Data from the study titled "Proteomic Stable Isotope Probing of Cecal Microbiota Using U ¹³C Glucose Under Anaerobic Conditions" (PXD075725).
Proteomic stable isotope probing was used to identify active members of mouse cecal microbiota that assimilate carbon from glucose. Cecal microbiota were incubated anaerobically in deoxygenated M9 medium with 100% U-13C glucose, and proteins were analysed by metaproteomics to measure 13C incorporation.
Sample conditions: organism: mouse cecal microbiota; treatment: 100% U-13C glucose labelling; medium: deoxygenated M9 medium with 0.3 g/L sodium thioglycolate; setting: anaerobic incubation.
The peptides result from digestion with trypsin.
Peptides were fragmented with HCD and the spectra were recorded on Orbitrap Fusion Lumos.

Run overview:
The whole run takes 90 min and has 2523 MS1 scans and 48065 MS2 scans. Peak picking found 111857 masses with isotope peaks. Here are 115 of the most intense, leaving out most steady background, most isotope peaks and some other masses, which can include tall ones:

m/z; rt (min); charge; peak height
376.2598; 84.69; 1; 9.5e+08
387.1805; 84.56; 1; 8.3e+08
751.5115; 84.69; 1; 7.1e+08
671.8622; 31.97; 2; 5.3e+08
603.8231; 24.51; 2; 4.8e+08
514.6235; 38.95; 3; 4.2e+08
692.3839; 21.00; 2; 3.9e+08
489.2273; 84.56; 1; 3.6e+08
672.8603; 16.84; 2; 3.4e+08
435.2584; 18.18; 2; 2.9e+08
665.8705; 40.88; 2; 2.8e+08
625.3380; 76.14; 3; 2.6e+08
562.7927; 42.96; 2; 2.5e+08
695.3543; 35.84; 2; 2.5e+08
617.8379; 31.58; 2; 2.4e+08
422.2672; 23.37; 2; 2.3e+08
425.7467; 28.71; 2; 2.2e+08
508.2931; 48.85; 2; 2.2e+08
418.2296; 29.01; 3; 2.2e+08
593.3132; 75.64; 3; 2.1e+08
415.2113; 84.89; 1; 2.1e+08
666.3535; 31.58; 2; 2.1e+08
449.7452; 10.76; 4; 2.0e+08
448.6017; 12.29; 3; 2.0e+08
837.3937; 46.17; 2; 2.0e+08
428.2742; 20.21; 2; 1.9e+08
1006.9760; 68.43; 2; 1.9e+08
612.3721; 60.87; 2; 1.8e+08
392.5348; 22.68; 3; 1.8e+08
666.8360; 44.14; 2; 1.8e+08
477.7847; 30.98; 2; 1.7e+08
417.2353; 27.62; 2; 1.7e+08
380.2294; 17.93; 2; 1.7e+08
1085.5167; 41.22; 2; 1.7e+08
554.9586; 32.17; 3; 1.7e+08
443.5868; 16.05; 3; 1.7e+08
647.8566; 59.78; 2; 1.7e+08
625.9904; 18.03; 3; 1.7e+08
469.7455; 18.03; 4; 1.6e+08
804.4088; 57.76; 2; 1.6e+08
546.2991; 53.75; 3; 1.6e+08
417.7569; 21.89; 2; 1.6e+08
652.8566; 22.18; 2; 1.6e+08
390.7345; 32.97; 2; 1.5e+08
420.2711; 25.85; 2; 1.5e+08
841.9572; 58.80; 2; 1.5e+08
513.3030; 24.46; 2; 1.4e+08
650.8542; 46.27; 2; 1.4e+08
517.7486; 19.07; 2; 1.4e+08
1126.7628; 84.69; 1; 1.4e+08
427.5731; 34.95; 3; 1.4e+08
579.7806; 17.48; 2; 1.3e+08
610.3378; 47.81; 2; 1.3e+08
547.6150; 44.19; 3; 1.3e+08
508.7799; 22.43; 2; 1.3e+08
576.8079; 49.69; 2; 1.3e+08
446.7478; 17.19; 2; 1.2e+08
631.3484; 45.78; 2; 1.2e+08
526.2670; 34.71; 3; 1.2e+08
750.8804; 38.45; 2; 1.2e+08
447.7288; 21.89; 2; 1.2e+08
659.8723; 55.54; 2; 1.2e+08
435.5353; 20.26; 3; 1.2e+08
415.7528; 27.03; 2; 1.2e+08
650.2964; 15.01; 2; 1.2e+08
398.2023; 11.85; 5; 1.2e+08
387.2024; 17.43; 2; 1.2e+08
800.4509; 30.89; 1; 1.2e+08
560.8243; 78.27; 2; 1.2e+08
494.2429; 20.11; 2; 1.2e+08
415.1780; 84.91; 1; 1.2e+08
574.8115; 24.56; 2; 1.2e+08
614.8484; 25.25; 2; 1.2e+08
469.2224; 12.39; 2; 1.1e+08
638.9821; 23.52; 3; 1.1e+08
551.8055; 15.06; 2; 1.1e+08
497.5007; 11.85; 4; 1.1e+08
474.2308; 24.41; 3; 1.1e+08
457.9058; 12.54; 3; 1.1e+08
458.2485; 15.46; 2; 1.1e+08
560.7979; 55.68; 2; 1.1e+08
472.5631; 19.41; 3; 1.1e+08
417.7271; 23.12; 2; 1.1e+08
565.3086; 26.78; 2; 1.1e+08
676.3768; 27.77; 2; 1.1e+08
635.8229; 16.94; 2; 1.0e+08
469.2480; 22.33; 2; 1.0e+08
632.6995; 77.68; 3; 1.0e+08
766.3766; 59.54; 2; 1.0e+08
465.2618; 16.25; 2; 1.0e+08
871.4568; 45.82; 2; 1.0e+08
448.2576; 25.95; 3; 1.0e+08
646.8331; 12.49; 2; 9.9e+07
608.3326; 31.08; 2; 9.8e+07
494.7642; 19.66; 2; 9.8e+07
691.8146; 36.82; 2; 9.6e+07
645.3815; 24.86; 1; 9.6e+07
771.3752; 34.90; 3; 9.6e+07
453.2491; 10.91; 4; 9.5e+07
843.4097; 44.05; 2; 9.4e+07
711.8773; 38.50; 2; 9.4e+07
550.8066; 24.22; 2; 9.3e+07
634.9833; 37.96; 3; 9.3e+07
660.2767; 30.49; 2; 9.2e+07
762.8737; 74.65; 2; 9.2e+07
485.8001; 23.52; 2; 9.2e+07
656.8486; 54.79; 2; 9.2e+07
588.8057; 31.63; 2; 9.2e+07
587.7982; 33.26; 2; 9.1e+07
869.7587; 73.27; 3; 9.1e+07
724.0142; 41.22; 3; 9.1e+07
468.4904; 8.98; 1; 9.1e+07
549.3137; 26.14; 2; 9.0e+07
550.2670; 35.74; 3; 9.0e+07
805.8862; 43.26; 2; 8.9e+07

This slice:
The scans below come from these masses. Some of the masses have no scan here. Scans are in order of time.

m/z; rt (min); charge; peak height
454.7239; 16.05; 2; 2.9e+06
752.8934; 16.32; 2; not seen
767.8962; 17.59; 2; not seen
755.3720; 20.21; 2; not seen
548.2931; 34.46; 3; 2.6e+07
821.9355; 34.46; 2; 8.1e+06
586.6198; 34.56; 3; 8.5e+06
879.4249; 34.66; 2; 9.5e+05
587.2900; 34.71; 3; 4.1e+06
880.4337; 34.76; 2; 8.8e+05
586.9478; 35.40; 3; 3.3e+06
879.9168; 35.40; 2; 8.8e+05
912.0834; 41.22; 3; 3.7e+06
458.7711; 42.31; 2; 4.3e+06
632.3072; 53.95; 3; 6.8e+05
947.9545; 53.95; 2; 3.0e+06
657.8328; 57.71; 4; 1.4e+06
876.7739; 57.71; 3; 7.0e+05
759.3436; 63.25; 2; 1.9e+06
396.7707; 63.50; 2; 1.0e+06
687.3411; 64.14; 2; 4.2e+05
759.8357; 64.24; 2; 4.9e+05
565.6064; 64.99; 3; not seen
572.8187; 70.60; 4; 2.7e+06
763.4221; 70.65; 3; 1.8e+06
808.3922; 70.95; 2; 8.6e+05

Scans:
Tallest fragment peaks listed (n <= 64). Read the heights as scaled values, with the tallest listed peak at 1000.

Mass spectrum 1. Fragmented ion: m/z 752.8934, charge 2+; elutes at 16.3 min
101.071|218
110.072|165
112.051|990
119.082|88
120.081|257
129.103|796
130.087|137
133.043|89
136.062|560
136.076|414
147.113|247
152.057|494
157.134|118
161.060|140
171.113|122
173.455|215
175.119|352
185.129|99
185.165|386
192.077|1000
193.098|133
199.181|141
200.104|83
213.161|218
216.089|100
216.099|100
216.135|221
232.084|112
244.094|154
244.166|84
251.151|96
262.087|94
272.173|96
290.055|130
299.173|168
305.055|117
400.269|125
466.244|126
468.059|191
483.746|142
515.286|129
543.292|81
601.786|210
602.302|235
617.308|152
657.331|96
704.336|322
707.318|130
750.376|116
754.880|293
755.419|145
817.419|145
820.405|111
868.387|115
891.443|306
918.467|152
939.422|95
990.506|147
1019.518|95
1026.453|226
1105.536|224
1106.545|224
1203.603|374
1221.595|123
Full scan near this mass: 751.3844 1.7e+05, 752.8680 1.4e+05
Peptide: IASKDVAIEC(+57.02)GVSR (90%)
Peak assignments:
175.119 y1 +R
707.318 y6
820.405 y7 +I
891.443 y8 +A
990.506 y9 +V
1105.536 y10 +D
185.129 b2 +IA
515.286 b5 +SKD
657.331 b13-NH3++
157.134 a2
244.166 a3
133.043 Imm-C(cam)
1106.545 y10 isotope

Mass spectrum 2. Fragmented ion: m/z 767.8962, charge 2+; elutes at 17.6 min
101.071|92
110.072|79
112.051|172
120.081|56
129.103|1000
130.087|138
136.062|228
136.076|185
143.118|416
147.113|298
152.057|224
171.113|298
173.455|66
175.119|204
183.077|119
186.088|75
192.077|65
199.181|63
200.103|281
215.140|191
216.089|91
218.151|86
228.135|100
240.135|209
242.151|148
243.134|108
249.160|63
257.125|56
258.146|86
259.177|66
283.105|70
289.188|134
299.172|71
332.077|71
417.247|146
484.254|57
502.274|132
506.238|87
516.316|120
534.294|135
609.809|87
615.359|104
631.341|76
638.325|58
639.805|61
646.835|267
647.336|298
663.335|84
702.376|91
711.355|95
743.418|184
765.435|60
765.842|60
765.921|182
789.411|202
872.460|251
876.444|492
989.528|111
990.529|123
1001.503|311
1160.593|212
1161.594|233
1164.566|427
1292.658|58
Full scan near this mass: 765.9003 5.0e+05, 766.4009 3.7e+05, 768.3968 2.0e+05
Peptide: IEKYEEQINNVR (99%)
Peak assignments:
175.119 y1 +R
502.274 y4 +NNV
615.359 y5 +I
743.418 y6 +Q
872.460 y7 +E
1001.503 y8 +E
1164.566 y9 +Y
1292.658 y10 +K
646.835 y10++
711.355 y11++ +E
243.134 b2 +IE
534.294 b4 +KY
663.335 b5 +E
638.325 y10-NH3++
215.140 a2
101.071 Imm-Q
136.076 Imm-Y
647.336 y10++ isotope

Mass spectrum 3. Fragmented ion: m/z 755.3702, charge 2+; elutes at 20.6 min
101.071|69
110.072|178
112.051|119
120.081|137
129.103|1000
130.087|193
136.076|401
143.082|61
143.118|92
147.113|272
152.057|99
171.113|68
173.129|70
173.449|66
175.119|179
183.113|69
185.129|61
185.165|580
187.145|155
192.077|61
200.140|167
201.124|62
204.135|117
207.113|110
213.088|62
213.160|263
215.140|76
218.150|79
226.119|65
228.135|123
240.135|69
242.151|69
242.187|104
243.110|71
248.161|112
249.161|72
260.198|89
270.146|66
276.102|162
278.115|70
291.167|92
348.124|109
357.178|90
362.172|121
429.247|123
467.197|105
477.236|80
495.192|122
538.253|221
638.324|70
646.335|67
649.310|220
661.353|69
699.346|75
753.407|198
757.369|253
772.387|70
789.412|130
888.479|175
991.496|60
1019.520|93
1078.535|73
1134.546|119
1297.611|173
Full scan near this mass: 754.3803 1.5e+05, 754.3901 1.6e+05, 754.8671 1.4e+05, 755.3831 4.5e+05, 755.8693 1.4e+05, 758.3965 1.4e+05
Peptide: AYSYHNQLELSGK (85%)
Peak assignments:
147.113 y1 +K
204.135 y2 +G
291.167 y3 +S
888.479 y8
638.324 y11++ +SYH
129.103 y1-H2O
130.087 y1-NH3
467.197 b4-H2O
207.113 a2
101.071 Imm-Q
110.072 Imm-H
136.076 Imm-Y

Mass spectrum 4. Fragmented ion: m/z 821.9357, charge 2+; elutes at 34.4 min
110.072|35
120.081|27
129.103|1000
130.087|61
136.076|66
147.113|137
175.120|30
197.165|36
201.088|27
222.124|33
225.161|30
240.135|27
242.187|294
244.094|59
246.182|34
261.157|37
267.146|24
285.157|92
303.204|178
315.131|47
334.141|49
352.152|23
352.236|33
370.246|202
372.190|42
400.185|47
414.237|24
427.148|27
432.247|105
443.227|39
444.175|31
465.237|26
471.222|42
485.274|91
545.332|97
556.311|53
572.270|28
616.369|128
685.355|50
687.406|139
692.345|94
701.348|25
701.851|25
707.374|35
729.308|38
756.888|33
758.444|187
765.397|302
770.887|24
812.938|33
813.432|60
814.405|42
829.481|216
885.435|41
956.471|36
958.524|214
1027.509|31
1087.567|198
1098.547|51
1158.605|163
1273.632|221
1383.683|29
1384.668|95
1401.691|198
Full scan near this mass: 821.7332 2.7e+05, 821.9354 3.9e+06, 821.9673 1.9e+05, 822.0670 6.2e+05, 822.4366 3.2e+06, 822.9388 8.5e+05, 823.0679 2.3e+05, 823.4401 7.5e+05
Peptide: IKQDAEEAAAALEGVK (99%)
Peak assignments:
147.113 y1 +K
246.182 y2 +V
303.204 y3 +G
432.247 y4 +E
545.332 y5 +L
616.369 y6 +A
687.406 y7 +A
758.444 y8 +A
829.481 y9 +A
958.524 y10 +E
1087.567 y11 +E
1158.605 y12 +A
1273.632 y13 +D
1401.691 y14 +Q
701.348 y14++
765.397 y15++ +K
242.187 b2 +IK
370.246 b3 +Q
485.274 b4 +D
556.311 b5 +A
685.355 b6 +E
814.405 b7 +E
885.435 b8 +A
956.471 b9 +A
1027.509 b10 +A
1098.547 b11 +A
129.103 y1-H2O
130.087 y1-NH3
414.237 y4-H2O
1383.683 y14-H2O
1384.668 y14-NH3
692.345 y14-H2O++
756.888 y15-NH3++
225.161 b2-NH3
352.236 b3-H2O
812.938 prec-H2O++
813.432 prec-NH3++
201.088 int AE
244.094 int QD
285.157 int AAAA
315.131 int QDA
372.190 int KQD
443.227 int KQDA
444.175 int QDAE
701.851 y14++ isotope

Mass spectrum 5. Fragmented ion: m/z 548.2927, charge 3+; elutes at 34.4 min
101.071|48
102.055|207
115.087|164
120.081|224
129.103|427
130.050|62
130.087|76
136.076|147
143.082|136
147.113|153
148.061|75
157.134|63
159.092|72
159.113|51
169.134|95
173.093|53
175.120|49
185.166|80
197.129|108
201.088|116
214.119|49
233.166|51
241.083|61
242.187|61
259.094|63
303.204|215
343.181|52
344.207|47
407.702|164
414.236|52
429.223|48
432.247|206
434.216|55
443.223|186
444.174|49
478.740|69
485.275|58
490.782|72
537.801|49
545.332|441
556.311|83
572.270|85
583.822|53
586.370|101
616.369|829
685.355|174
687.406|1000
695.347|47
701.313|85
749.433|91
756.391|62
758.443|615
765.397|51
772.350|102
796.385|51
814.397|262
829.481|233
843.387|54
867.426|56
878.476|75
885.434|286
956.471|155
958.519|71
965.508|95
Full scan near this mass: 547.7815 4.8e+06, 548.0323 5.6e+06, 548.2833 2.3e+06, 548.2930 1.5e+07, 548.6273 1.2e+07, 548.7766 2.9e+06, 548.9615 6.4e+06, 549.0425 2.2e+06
Same neutral mass as scan 4, in a different charge state and at about the same time. Recurring here: scan 4's y4, y5, y6, y7, y8, y9, y10 and y15++.
Peptide: IKQDAEEAAAALEGVK (99%)
Peak assignments:
147.113 y1 +K
303.204 y3 +GV
432.247 y4 +E
545.332 y5 +L
616.369 y6 +A
687.406 y7 +A
344.207 y7++
758.443 y8 +A
829.481 y9 +A
958.519 y10 +E
765.397 y15++
242.187 b2 +IK
485.275 b4 +QD
556.311 b5 +A
685.355 b6 +E
343.181 b6++
814.397 b7 +E
407.702 b7++
885.434 b8 +A
443.223 b8++
956.471 b9 +A
478.740 b9++
129.103 y1-H2O
130.087 y1-NH3
414.236 y4-H2O
756.391 y15-H2O++
796.385 b7-H2O
867.426 b8-H2O
434.216 b8-H2O++
115.087 int AA-CO
143.082 int AA
173.093 int AE-CO
201.088 int AE
214.119 int AAA
241.083 int EE-H2O
259.094 int EE
444.174 int QDAE
101.071 Imm-Q
102.055 Imm-E

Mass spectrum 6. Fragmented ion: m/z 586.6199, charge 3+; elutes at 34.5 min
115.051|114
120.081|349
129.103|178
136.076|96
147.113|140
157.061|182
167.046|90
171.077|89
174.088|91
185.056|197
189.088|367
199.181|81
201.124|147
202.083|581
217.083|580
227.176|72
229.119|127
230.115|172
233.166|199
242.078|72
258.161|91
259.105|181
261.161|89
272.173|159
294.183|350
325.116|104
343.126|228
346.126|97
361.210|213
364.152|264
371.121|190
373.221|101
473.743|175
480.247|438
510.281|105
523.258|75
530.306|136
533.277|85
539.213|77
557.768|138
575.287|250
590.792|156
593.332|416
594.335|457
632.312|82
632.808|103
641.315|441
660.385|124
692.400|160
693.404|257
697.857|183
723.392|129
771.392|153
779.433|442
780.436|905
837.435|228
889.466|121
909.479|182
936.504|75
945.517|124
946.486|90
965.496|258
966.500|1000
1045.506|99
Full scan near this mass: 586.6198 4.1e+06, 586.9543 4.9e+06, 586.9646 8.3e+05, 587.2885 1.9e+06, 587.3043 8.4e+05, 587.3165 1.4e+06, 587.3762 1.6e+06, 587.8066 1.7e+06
Peptide: SEFLTDEVNGGVHTPR (99%)
Peak assignments:
272.173 y2 +PR
373.221 y3 +T
510.281 y4 +H
723.392 y7 +GGV
837.435 y8 +N
936.504 y9 +V
533.277 y10++ +E
590.792 y11++ +D
641.315 y12++ +T
697.857 y13++ +L
771.392 y14++ +F
217.083 b2 +SE
364.152 b3 +F
632.312 y12-H2O++
632.808 y12-NH3++
189.088 a2
346.126 int TDE
120.081 Imm-F

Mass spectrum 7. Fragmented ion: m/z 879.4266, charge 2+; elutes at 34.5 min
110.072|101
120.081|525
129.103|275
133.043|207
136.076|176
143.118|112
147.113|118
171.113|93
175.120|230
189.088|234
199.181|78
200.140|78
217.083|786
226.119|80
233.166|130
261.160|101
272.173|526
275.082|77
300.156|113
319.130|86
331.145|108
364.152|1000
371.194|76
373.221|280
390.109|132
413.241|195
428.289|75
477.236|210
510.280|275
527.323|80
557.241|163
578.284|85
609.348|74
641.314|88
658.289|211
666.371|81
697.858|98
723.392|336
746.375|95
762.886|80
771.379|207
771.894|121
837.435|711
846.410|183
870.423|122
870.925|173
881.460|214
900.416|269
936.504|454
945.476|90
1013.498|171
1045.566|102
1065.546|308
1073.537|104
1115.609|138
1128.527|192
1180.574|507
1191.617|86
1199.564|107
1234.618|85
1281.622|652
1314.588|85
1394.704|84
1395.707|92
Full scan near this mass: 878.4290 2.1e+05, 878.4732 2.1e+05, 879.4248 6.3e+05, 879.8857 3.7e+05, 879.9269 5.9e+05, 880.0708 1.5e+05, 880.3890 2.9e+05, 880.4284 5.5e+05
Same neutral mass as scan 6, at another charge and at about the same time. Recurring here: scan 6's y2, y3, y4, y7, y8, y9, y12++ and y13++.
Peptide: SEFLTDEVNGGVHTPR (99%)
Peak assignments:
175.120 y1 +R
272.173 y2 +P
373.221 y3 +T
510.280 y4 +H
609.348 y5 +V
666.371 y6 +G
723.392 y7 +G
837.435 y8 +N
936.504 y9 +V
1065.546 y10 +E
1180.574 y11 +D
1281.622 y12 +T
641.314 y12++
1394.704 y13 +L
697.858 y13++
217.083 b2 +SE
364.152 b3 +F
477.236 b4 +L
578.284 b5 +T
189.088 a2
870.423 prec-H2O++
233.166 int FL-CO
261.160 int FL
110.072 Imm-H
120.081 Imm-F
870.925 prec-H2O++ isotope
1395.707 y13 isotope

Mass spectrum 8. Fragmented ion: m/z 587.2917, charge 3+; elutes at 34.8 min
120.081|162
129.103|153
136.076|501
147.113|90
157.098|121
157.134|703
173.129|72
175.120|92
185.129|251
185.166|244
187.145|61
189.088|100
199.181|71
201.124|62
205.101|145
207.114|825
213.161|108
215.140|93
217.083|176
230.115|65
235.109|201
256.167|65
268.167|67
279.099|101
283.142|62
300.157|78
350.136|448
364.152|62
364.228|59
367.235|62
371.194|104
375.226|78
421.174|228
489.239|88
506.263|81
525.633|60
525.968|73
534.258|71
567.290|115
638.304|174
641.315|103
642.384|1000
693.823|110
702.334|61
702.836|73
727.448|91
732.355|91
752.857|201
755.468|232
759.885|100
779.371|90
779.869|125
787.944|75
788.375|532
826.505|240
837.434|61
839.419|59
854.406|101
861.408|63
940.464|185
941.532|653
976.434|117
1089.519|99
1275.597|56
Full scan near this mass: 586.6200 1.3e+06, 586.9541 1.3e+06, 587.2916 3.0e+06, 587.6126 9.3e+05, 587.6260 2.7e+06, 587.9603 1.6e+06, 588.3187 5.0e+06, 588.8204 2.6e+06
Peptide: SEFLTDEVNGGVHTPR with an M+2 precursor (30%)
Peak assignments:
175.120 y1 +R
837.434 y8
641.315 y12++
217.083 b2 +SE
364.152 b3 +F
189.088 a2
120.081 Imm-F

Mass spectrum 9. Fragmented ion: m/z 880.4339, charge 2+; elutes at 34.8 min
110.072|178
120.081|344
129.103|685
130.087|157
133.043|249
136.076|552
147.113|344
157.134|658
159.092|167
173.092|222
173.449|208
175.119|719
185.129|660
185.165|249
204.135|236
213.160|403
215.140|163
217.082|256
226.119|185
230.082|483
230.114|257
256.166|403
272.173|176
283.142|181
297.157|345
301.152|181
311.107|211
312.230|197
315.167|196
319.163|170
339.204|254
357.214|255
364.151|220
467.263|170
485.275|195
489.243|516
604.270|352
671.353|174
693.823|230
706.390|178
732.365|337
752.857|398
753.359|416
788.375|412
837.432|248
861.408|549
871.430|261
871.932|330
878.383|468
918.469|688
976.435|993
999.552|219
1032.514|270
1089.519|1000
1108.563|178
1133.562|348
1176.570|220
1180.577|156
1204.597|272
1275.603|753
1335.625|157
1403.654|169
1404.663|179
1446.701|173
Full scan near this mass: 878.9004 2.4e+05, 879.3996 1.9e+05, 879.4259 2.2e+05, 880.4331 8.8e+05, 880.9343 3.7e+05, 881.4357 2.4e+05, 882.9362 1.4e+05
Peptide: SEFLTDEVNGGVHTPR with an M+2 precursor (35%) or GATATM(+15.99)AESTPTRHRR with an M+1 precursor (15%)
More than one sequence is compatible with the scan.
Peak assignments (first sequence):
175.119 y1 +R
272.173 y2 +P
837.432 y8
1180.577 y11 +DEV
217.082 b2 +SE
364.151 b3 +F
110.072 Imm-H
120.081 Imm-F

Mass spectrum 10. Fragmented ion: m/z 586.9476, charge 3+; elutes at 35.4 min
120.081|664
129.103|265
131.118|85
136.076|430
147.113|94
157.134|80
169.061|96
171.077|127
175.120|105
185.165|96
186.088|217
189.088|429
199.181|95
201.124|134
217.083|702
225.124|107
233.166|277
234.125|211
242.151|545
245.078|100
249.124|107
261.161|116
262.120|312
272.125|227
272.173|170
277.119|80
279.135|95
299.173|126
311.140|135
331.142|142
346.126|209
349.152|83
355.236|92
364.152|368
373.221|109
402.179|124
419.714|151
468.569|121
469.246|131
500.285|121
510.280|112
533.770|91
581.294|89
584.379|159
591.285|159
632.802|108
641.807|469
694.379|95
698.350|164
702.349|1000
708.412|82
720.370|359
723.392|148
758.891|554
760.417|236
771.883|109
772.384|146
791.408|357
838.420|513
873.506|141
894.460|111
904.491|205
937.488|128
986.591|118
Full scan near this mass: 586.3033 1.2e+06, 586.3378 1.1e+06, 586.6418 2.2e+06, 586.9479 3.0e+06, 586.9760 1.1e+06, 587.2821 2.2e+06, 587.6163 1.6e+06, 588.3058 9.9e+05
Against scan 7, the neutral mass is about 0.98 Da heavier. Recurring here: scan 7's b2, b3, y1, y2, y3, y4 and y7. Shifted by that mass, divided by the ion's charge: that scan's y8 to 838.420, y9 to 937.488, y12++ to 641.807, y13++ to 698.350.
Peptide: SEFLTDEVN(+0.98)GGVHTPR (99%)
Peak assignments:
175.120 y1 +R
272.173 y2 +P
373.221 y3 +T
510.280 y4 +H
723.392 y7 +GGV
838.420 y8 +N(+0.98)
419.714 y8++
937.488 y9 +V
469.246 y9++
533.770 y10++ +E
591.285 y11++ +D
641.807 y12++ +T
698.350 y13++ +L
771.883 y14++ +F
217.083 b2 +SE
364.152 b3 +F
632.802 y12-H2O++
189.088 a2
272.125 int VN(+0.98)G
346.126 int TDE
120.081 Imm-F
772.384 y14++ isotope

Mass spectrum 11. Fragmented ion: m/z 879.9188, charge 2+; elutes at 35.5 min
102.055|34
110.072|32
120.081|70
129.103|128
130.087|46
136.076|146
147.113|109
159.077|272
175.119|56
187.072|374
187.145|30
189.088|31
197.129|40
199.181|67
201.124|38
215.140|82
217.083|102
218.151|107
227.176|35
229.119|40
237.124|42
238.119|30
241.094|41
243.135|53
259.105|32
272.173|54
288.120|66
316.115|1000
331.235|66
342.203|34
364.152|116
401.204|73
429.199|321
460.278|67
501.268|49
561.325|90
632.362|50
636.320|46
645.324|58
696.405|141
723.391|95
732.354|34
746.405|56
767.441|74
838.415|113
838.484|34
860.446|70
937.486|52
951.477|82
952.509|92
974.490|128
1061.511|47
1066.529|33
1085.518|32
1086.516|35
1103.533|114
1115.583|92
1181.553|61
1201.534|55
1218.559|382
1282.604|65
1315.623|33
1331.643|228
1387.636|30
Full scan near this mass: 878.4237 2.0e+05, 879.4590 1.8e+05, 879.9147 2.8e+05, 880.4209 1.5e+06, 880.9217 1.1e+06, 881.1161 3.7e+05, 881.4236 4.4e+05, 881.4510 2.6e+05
Same neutral mass as scan 10, in a different charge state and at about the same time. The peaks in common include that scan's b2, b3, y1, y2, y7, y8 and y9.
Peptide: SEFLTDEVN(+0.98)GGVHTPR (90%)
Peak assignments:
175.119 y1 +R
272.173 y2 +P
723.391 y7
838.415 y8 +N(+0.98)
937.486 y9 +V
1066.529 y10 +E
1181.553 y11 +D
1282.604 y12 +T
217.083 b2 +SE
364.152 b3 +F
189.088 a2
102.055 Imm-E
110.072 Imm-H
120.081 Imm-F

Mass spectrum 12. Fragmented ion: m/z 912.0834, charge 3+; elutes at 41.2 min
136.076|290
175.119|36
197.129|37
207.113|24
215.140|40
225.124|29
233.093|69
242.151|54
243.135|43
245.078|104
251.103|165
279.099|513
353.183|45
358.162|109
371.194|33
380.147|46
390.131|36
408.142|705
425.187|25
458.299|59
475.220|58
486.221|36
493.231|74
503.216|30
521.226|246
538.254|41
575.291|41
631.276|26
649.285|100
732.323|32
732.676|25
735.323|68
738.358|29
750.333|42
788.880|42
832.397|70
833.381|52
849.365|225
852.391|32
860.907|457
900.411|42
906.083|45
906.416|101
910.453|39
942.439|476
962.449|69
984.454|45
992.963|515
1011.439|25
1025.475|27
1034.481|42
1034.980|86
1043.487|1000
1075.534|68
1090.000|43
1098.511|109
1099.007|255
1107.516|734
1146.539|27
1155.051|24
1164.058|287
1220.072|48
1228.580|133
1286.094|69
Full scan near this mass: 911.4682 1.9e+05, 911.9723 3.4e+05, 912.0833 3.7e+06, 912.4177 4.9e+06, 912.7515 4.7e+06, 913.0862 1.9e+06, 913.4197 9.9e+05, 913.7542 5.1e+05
Peptide: YDELQTTYGSTREDLINC(+57.02)NANTR (99%)
Peak assignments:
175.119 y1 +R
575.291 y5
735.323 y6 +C(+57.02)
849.365 y7 +N
425.187 y7++
962.449 y8 +I
1075.534 y9 +L
738.358 y12++ +RED
788.880 y13++ +T
832.397 y14++ +S
860.907 y15++ +G
942.439 y16++ +Y
992.963 y17++ +T
1043.487 y18++ +T
1107.516 y19++ +Q
1164.058 y20++ +L
1228.580 y21++ +E
1286.094 y22++ +D
279.099 b2 +YD
408.142 b3 +E
521.226 b4 +L
649.285 b5 +Q
750.333 b6 +T
852.391 y15-NH3++
984.454 y17-NH3++
1034.481 y18-H2O++
1034.980 y18-NH3++
1098.511 y19-H2O++
1099.007 y19-NH3++
1155.051 y20-H2O++
1220.072 y21-NH3++
390.131 b3-H2O
503.216 b4-H2O
631.276 b5-H2O
732.323 b6-H2O
251.103 a2
380.147 a3
493.231 a4
906.083 prec-H2O+++
906.416 prec-NH3+++
215.140 int EL-CO
225.124 int EL-H2O
242.151 int LQ
243.135 int EL
245.078 int DE
353.183 int ELQ-H2O
358.162 int DEL
371.194 int ELQ
486.221 int DELQ
136.076 Imm-Y

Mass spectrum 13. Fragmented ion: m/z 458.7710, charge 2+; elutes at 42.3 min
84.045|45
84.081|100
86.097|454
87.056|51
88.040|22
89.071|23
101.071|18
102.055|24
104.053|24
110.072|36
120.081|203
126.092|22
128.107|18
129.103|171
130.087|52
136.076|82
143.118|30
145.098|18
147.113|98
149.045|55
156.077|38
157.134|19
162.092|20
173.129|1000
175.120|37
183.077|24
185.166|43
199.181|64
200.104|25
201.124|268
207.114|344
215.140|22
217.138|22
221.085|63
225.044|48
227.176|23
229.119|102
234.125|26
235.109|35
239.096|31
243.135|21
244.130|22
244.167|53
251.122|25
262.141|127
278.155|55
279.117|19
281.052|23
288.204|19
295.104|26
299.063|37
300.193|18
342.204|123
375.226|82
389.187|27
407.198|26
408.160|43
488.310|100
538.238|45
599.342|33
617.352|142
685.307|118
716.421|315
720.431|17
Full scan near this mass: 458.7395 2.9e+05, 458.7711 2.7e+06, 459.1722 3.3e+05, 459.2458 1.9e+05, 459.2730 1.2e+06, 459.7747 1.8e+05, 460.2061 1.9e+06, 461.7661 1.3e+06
Peptide: SLVELIDK (99%)
Peak assignments:
147.113 y1 +K
262.141 y2 +D
375.226 y3 +I
488.310 y4 +L
617.352 y5 +E
716.421 y6 +V
201.124 b2 +SL
300.193 b3 +V
129.103 y1-H2O
130.087 y1-NH3
244.130 y2-H2O
599.342 y5-H2O
173.129 a2
199.181 int LI-CO
215.140 int EL-CO
227.176 int LI
229.119 int VE
243.135 int EL
342.204 int LVE
84.045 Imm-E-H2O
84.081 Imm-K-NH3
86.097 Imm-L/I
88.040 Imm-D
102.055 Imm-E

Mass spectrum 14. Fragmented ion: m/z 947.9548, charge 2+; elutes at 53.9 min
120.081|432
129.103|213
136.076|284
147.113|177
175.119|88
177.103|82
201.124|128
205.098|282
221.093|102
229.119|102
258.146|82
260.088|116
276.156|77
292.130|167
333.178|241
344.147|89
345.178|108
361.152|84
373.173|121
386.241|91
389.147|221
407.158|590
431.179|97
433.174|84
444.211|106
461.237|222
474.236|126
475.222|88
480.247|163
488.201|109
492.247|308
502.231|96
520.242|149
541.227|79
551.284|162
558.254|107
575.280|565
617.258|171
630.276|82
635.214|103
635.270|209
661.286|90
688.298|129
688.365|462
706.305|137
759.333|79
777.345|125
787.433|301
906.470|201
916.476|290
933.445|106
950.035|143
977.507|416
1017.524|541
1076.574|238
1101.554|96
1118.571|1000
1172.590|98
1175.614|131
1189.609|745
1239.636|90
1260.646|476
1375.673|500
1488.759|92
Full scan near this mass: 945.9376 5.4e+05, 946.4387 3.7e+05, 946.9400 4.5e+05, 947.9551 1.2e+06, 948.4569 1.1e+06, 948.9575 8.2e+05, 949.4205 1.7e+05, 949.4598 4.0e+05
Peptide: FGSDLDAATTEVLNQGEK (99%)
Peak assignments:
147.113 y1 +K
276.156 y2 +E
333.178 y3 +G
461.237 y4 +Q
575.280 y5 +N
688.365 y6 +L
787.433 y7 +V
916.476 y8 +E
1017.524 y9 +T
1118.571 y10 +T
1189.609 y11 +A
1260.646 y12 +A
1375.673 y13 +D
1488.759 y14 +L
205.098 b2 +FG
292.130 b3 +S
407.158 b4 +D
520.242 b5 +L
635.270 b6 +D
706.305 b7 +A
777.345 b8 +A
129.103 y1-H2O
258.146 y2-H2O
444.211 y4-NH3
558.254 y5-NH3
1101.554 y10-NH3
1172.590 y11-NH3
389.147 b4-H2O
502.231 b5-H2O
617.258 b6-H2O
688.298 b7-H2O
759.333 b8-H2O
177.103 a2
492.247 a5
201.124 int DL-CO
229.119 int DL
260.088 int GSD
344.147 int DLD
345.178 int AATT
373.173 int GSDL
431.179 int SDLD
120.081 Imm-F

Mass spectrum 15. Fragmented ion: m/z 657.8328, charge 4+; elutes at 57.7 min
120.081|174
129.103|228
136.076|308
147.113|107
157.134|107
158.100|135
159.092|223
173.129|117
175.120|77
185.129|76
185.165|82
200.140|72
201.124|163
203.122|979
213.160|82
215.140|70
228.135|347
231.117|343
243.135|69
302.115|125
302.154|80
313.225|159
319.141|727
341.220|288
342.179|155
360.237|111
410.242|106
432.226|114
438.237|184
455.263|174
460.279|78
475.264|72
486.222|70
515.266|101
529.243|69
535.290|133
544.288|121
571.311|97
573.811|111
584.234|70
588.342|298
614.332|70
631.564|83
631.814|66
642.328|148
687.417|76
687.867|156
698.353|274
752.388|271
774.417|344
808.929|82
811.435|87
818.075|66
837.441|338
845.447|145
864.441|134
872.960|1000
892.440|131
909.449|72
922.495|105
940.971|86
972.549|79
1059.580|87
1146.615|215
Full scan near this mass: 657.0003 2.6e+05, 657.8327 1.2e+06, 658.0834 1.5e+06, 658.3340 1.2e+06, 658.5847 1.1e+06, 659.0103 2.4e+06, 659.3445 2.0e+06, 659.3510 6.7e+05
Peptide: KGSVYYLNFKPEQNDAWQELAK (90%)
Peak assignments:
147.113 y1 +K
460.279 y4 +ELA
588.342 y5 +Q
774.417 y6 +W
845.447 y7 +A
909.449 y15++
535.290 b5
698.353 b6 +Y
811.435 b7 +L
892.440 b15++
129.103 y1-H2O
200.140 y2-H2O
201.124 y2-NH3
313.225 y3-H2O
571.311 y5-NH3
584.234 int PEQND
120.081 Imm-F
136.076 Imm-Y
159.092 Imm-W

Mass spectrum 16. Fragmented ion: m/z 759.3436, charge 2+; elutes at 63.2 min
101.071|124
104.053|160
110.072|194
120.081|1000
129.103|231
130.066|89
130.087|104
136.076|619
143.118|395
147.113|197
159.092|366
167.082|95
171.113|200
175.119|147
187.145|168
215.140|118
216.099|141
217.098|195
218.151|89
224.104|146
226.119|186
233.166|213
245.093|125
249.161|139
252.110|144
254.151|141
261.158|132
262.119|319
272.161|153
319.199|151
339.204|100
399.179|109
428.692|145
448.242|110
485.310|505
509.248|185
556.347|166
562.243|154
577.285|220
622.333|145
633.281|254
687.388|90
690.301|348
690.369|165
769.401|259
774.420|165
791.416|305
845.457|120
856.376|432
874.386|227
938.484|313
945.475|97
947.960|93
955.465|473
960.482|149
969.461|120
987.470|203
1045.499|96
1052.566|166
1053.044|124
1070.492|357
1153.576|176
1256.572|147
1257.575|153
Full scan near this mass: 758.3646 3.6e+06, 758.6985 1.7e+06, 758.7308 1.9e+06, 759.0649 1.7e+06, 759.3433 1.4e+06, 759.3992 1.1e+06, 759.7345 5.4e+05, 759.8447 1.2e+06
Peptide: FNWDGEFINGYR (99%)
Peak assignments:
175.119 y1 +R
509.248 y4 +NGY
622.333 y5 +I
769.401 y6 +F
955.465 y8 +GE
1070.492 y9 +D
1256.572 y10 +W
262.119 b2 +FN
245.093 b2-NH3
120.081 Imm-F
136.076 Imm-Y
159.092 Imm-W
1257.575 y10 isotope

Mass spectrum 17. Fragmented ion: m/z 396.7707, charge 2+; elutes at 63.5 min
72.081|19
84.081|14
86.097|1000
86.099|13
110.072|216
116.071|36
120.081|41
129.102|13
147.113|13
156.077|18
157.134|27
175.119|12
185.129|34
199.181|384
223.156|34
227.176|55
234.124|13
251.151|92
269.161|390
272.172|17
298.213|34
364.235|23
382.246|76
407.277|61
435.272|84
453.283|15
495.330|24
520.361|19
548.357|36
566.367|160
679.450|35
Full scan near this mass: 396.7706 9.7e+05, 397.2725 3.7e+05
Peptide: IIALLHL (99%)
Peak assignments:
269.161 y2 +HL
382.246 y3 +L
495.330 y4 +L
566.367 y5 +A
679.450 y6 +I
227.176 b2 +II
298.213 b3 +A
251.151 y2-H2O
364.235 y3-H2O
199.181 a2
157.134 int IA-CO
185.129 int IA
435.272 int ALLH
86.097 Imm-L/I
110.072 Imm-H

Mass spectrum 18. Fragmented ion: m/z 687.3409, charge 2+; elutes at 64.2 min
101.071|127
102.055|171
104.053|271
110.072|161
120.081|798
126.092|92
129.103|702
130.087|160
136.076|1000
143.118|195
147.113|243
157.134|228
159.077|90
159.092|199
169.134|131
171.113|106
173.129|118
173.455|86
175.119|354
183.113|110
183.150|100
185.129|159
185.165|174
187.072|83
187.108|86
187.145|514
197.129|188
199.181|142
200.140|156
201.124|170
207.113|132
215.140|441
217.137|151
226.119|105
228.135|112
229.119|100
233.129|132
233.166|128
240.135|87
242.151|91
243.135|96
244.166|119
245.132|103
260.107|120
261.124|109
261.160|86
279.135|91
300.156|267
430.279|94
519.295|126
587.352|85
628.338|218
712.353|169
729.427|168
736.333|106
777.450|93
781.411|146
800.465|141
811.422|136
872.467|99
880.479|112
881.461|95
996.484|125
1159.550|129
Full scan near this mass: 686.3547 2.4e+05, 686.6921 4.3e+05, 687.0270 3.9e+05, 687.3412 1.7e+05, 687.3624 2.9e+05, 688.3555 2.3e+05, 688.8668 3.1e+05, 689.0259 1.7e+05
Peptide: TLYDMYELGIR (99%)
Peak assignments:
175.119 y1 +R
587.352 y5
881.461 y7 +MY
996.484 y8 +D
1159.550 y9 +Y
215.140 b2 +TL
197.129 b2-H2O
187.145 a2
300.156 int ELG
102.055 Imm-E
104.053 Imm-M
136.076 Imm-Y

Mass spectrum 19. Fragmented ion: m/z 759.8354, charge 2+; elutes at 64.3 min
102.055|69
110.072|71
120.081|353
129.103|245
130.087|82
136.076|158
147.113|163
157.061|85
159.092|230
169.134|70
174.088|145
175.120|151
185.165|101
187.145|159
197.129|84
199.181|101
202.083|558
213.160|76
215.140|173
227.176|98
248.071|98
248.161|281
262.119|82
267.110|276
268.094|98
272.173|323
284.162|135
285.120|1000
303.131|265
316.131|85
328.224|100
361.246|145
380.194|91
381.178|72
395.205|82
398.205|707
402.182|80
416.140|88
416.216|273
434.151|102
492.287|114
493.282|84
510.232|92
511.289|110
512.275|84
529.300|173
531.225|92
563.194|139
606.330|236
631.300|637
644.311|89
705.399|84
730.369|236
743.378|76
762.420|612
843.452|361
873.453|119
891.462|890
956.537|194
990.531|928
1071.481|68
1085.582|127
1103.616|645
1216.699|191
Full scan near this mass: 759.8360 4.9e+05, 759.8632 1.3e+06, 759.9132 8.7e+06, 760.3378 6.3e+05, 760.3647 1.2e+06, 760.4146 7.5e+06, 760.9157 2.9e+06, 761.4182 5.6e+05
Compared with scan 16, the neutral mass is about 0.98 Da heavier. Shared peaks include scan 16's b2 and y1. Shifted by that mass: that scan's y4 to 510.232, y9 to 1071.481.
Peptide: FNWDGEFIN(+0.98)GYR (55%)
Peak assignments:
175.120 y1 +R
395.205 y3 +GY
510.232 y4 +N(+0.98)
1071.481 y9
262.119 b2 +FN
102.055 Imm-E
120.081 Imm-F
136.076 Imm-Y
159.092 Imm-W

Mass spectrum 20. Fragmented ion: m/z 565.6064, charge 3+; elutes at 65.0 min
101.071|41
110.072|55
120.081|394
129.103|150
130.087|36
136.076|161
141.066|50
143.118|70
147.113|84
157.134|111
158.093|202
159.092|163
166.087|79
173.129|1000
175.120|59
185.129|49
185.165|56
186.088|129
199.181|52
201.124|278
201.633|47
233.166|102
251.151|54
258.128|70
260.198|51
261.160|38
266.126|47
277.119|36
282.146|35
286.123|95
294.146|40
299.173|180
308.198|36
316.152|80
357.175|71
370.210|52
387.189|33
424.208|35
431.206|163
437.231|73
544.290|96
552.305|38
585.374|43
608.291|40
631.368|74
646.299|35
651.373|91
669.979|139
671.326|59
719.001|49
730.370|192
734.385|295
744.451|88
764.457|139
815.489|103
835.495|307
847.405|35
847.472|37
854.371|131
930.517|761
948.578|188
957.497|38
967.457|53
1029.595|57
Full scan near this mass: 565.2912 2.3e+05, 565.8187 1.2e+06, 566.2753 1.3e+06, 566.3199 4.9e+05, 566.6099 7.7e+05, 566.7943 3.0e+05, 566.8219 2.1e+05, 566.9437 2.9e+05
Peptide: no confident match
Seems to contain ions of: TVDALEELLK, charge 2, m/z 565.82; its peaks: y1 147.113, b2 201.124, y2 260.198, b3 316.152, b4 387.189, y5 631.368, y6 744.451, y7 815.489, y8 930.517

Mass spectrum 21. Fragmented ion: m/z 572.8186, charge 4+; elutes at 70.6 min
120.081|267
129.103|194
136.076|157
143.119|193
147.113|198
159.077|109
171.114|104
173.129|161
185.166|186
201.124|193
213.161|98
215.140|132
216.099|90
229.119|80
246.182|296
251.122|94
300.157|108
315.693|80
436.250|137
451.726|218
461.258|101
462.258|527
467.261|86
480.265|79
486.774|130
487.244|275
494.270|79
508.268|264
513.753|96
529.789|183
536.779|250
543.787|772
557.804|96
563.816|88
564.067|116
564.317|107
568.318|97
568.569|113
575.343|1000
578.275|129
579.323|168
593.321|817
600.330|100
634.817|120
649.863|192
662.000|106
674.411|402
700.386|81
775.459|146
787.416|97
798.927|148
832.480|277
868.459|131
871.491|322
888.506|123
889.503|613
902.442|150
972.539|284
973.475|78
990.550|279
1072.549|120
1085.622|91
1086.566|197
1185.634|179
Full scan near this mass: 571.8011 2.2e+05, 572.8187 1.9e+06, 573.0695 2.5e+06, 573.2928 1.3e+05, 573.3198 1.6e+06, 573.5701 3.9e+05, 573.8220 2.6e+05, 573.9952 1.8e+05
Peptide: RKEMLEDIAVLTGGTVISEVK (99%)
Peak assignments:
147.113 y1 +K
246.182 y2 +V
462.258 y4 +SE
575.343 y5 +I
674.411 y6 +V
775.459 y7 +T
832.480 y8 +G
889.503 y9 +G
990.550 y10 +T
787.416 b6
902.442 b7 +D
451.726 b7++
508.268 b8++ +I
1086.566 b9 +A
543.787 b9++
1185.634 b10 +V
593.321 b10++
649.863 b11++ +L
700.386 b12++ +T
467.261 b12+++
129.103 y1-H2O
871.491 y9-H2O
436.250 y9-H2O++
972.539 y10-H2O
486.774 y10-H2O++
1085.622 y11-H2O
798.927 b15-H2O++
568.318 prec-H2O++++
568.569 prec-NH3++++
143.119 int AV-CO
159.077 int TG
171.114 int AV
173.129 int TV-CO
185.166 int VL-CO
201.124 int TV
213.161 int VL
215.140 int LT
216.099 int TGG
229.119 int DI
300.157 int DIA

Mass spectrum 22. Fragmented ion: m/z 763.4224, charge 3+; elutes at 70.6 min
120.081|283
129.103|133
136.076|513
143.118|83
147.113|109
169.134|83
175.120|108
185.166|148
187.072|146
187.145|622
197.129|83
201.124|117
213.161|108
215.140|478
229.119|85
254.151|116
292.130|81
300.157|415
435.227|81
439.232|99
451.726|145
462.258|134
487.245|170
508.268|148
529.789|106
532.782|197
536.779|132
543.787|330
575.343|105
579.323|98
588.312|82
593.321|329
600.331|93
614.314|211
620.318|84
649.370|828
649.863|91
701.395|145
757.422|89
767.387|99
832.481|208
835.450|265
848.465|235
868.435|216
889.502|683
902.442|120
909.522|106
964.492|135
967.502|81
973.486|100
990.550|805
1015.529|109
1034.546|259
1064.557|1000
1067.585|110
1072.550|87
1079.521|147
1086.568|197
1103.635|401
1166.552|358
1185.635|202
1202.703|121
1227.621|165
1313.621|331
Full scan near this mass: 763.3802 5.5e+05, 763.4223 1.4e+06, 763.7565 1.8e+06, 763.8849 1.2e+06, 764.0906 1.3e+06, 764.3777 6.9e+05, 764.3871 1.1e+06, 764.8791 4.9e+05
Same neutral mass as scan 21, at another charge and at about the same time. The peaks in common include that scan's b10++, b11++, y1, y4, y5, y8, y9 and y10.
Peptide: RKEMLEDIAVLTGGTVISEVK (99%)
Peak assignments:
147.113 y1 +K
462.258 y4 +SEV
575.343 y5 +I
832.481 y8 +GTV
889.502 y9 +G
990.550 y10 +T
1103.635 y11 +L
1202.703 y12 +V
902.442 b7
451.726 b7++
1015.529 b8 +I
508.268 b8++
1086.568 b9 +A
543.787 b9++
1185.635 b10 +V
593.321 b10++
649.863 b11++ +L
129.103 y1-H2O
848.465 b16-H2O++
757.422 prec-H2O+++
Further peaks fit a co-eluting peptide: EGIYPVTFWTTGR, charge 2, m/z 763.89; its peaks: y1 175.120, b2 187.072, b3 300.157, y5 620.318, y6 767.387, y7 868.435, y8 967.502, y9 1064.557, y10 1227.621

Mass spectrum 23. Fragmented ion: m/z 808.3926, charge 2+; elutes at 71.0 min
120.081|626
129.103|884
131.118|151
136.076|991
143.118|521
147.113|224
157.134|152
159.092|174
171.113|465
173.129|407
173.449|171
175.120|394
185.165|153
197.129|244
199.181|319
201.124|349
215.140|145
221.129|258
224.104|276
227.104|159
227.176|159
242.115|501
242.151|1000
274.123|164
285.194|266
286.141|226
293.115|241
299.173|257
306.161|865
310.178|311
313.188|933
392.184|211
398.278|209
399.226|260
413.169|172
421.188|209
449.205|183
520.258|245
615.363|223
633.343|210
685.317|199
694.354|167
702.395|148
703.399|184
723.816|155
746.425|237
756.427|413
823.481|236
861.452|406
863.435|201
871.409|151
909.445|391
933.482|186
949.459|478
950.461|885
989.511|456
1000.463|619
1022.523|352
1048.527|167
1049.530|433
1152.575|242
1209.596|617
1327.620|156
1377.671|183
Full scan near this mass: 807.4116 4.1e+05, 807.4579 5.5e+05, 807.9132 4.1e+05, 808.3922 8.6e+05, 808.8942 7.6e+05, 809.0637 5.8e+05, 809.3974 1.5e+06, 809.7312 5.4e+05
Peptide: GTTFGYQDLIVDMR (99%)
Peak assignments:
175.120 y1 +R
306.161 y2 +M
421.188 y3 +D
520.258 y4 +V
633.343 y5 +I
746.425 y6 +L
861.452 y7 +D
989.511 y8 +Q
1152.575 y9 +Y
1209.596 y10 +G
242.115 b3-H2O
120.081 Imm-F
136.076 Imm-Y

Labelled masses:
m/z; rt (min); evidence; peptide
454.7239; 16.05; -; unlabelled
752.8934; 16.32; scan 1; IASKDVAIEC(+57.02)GVSR
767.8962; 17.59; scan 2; IEKYEEQINNVR
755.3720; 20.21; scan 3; AYSYHNQLELSGK
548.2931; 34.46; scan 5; IKQDAEEAAAALEGVK
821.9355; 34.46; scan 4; IKQDAEEAAAALEGVK
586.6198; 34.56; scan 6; SEFLTDEVNGGVHTPR
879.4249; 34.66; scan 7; SEFLTDEVNGGVHTPR
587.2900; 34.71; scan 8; SEFLTDEVNGGVHTPR with an M+2 precursor (only a guess)
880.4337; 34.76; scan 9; SEFLTDEVNGGVHTPR with an M+2 precursor (only a guess)
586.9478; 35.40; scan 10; SEFLTDEVN(+0.98)GGVHTPR
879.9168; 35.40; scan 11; SEFLTDEVN(+0.98)GGVHTPR
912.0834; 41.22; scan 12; YDELQTTYGSTREDLINC(+57.02)NANTR
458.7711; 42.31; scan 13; SLVELIDK
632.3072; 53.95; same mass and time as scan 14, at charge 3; FGSDLDAATTEVLNQGEK
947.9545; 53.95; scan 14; FGSDLDAATTEVLNQGEK
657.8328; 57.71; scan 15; KGSVYYLNFKPEQNDAWQELAK
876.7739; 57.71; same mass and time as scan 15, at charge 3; KGSVYYLNFKPEQNDAWQELAK
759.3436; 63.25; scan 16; FNWDGEFINGYR
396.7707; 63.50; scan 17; IIALLHL
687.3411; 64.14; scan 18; TLYDMYELGIR
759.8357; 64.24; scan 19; FNWDGEFIN(+0.98)GYR (uncertain)
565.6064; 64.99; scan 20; unlabelled
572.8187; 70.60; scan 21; RKEMLEDIAVLTGGTVISEVK
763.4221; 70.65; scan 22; RKEMLEDIAVLTGGTVISEVK
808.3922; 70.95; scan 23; GTTFGYQDLIVDMR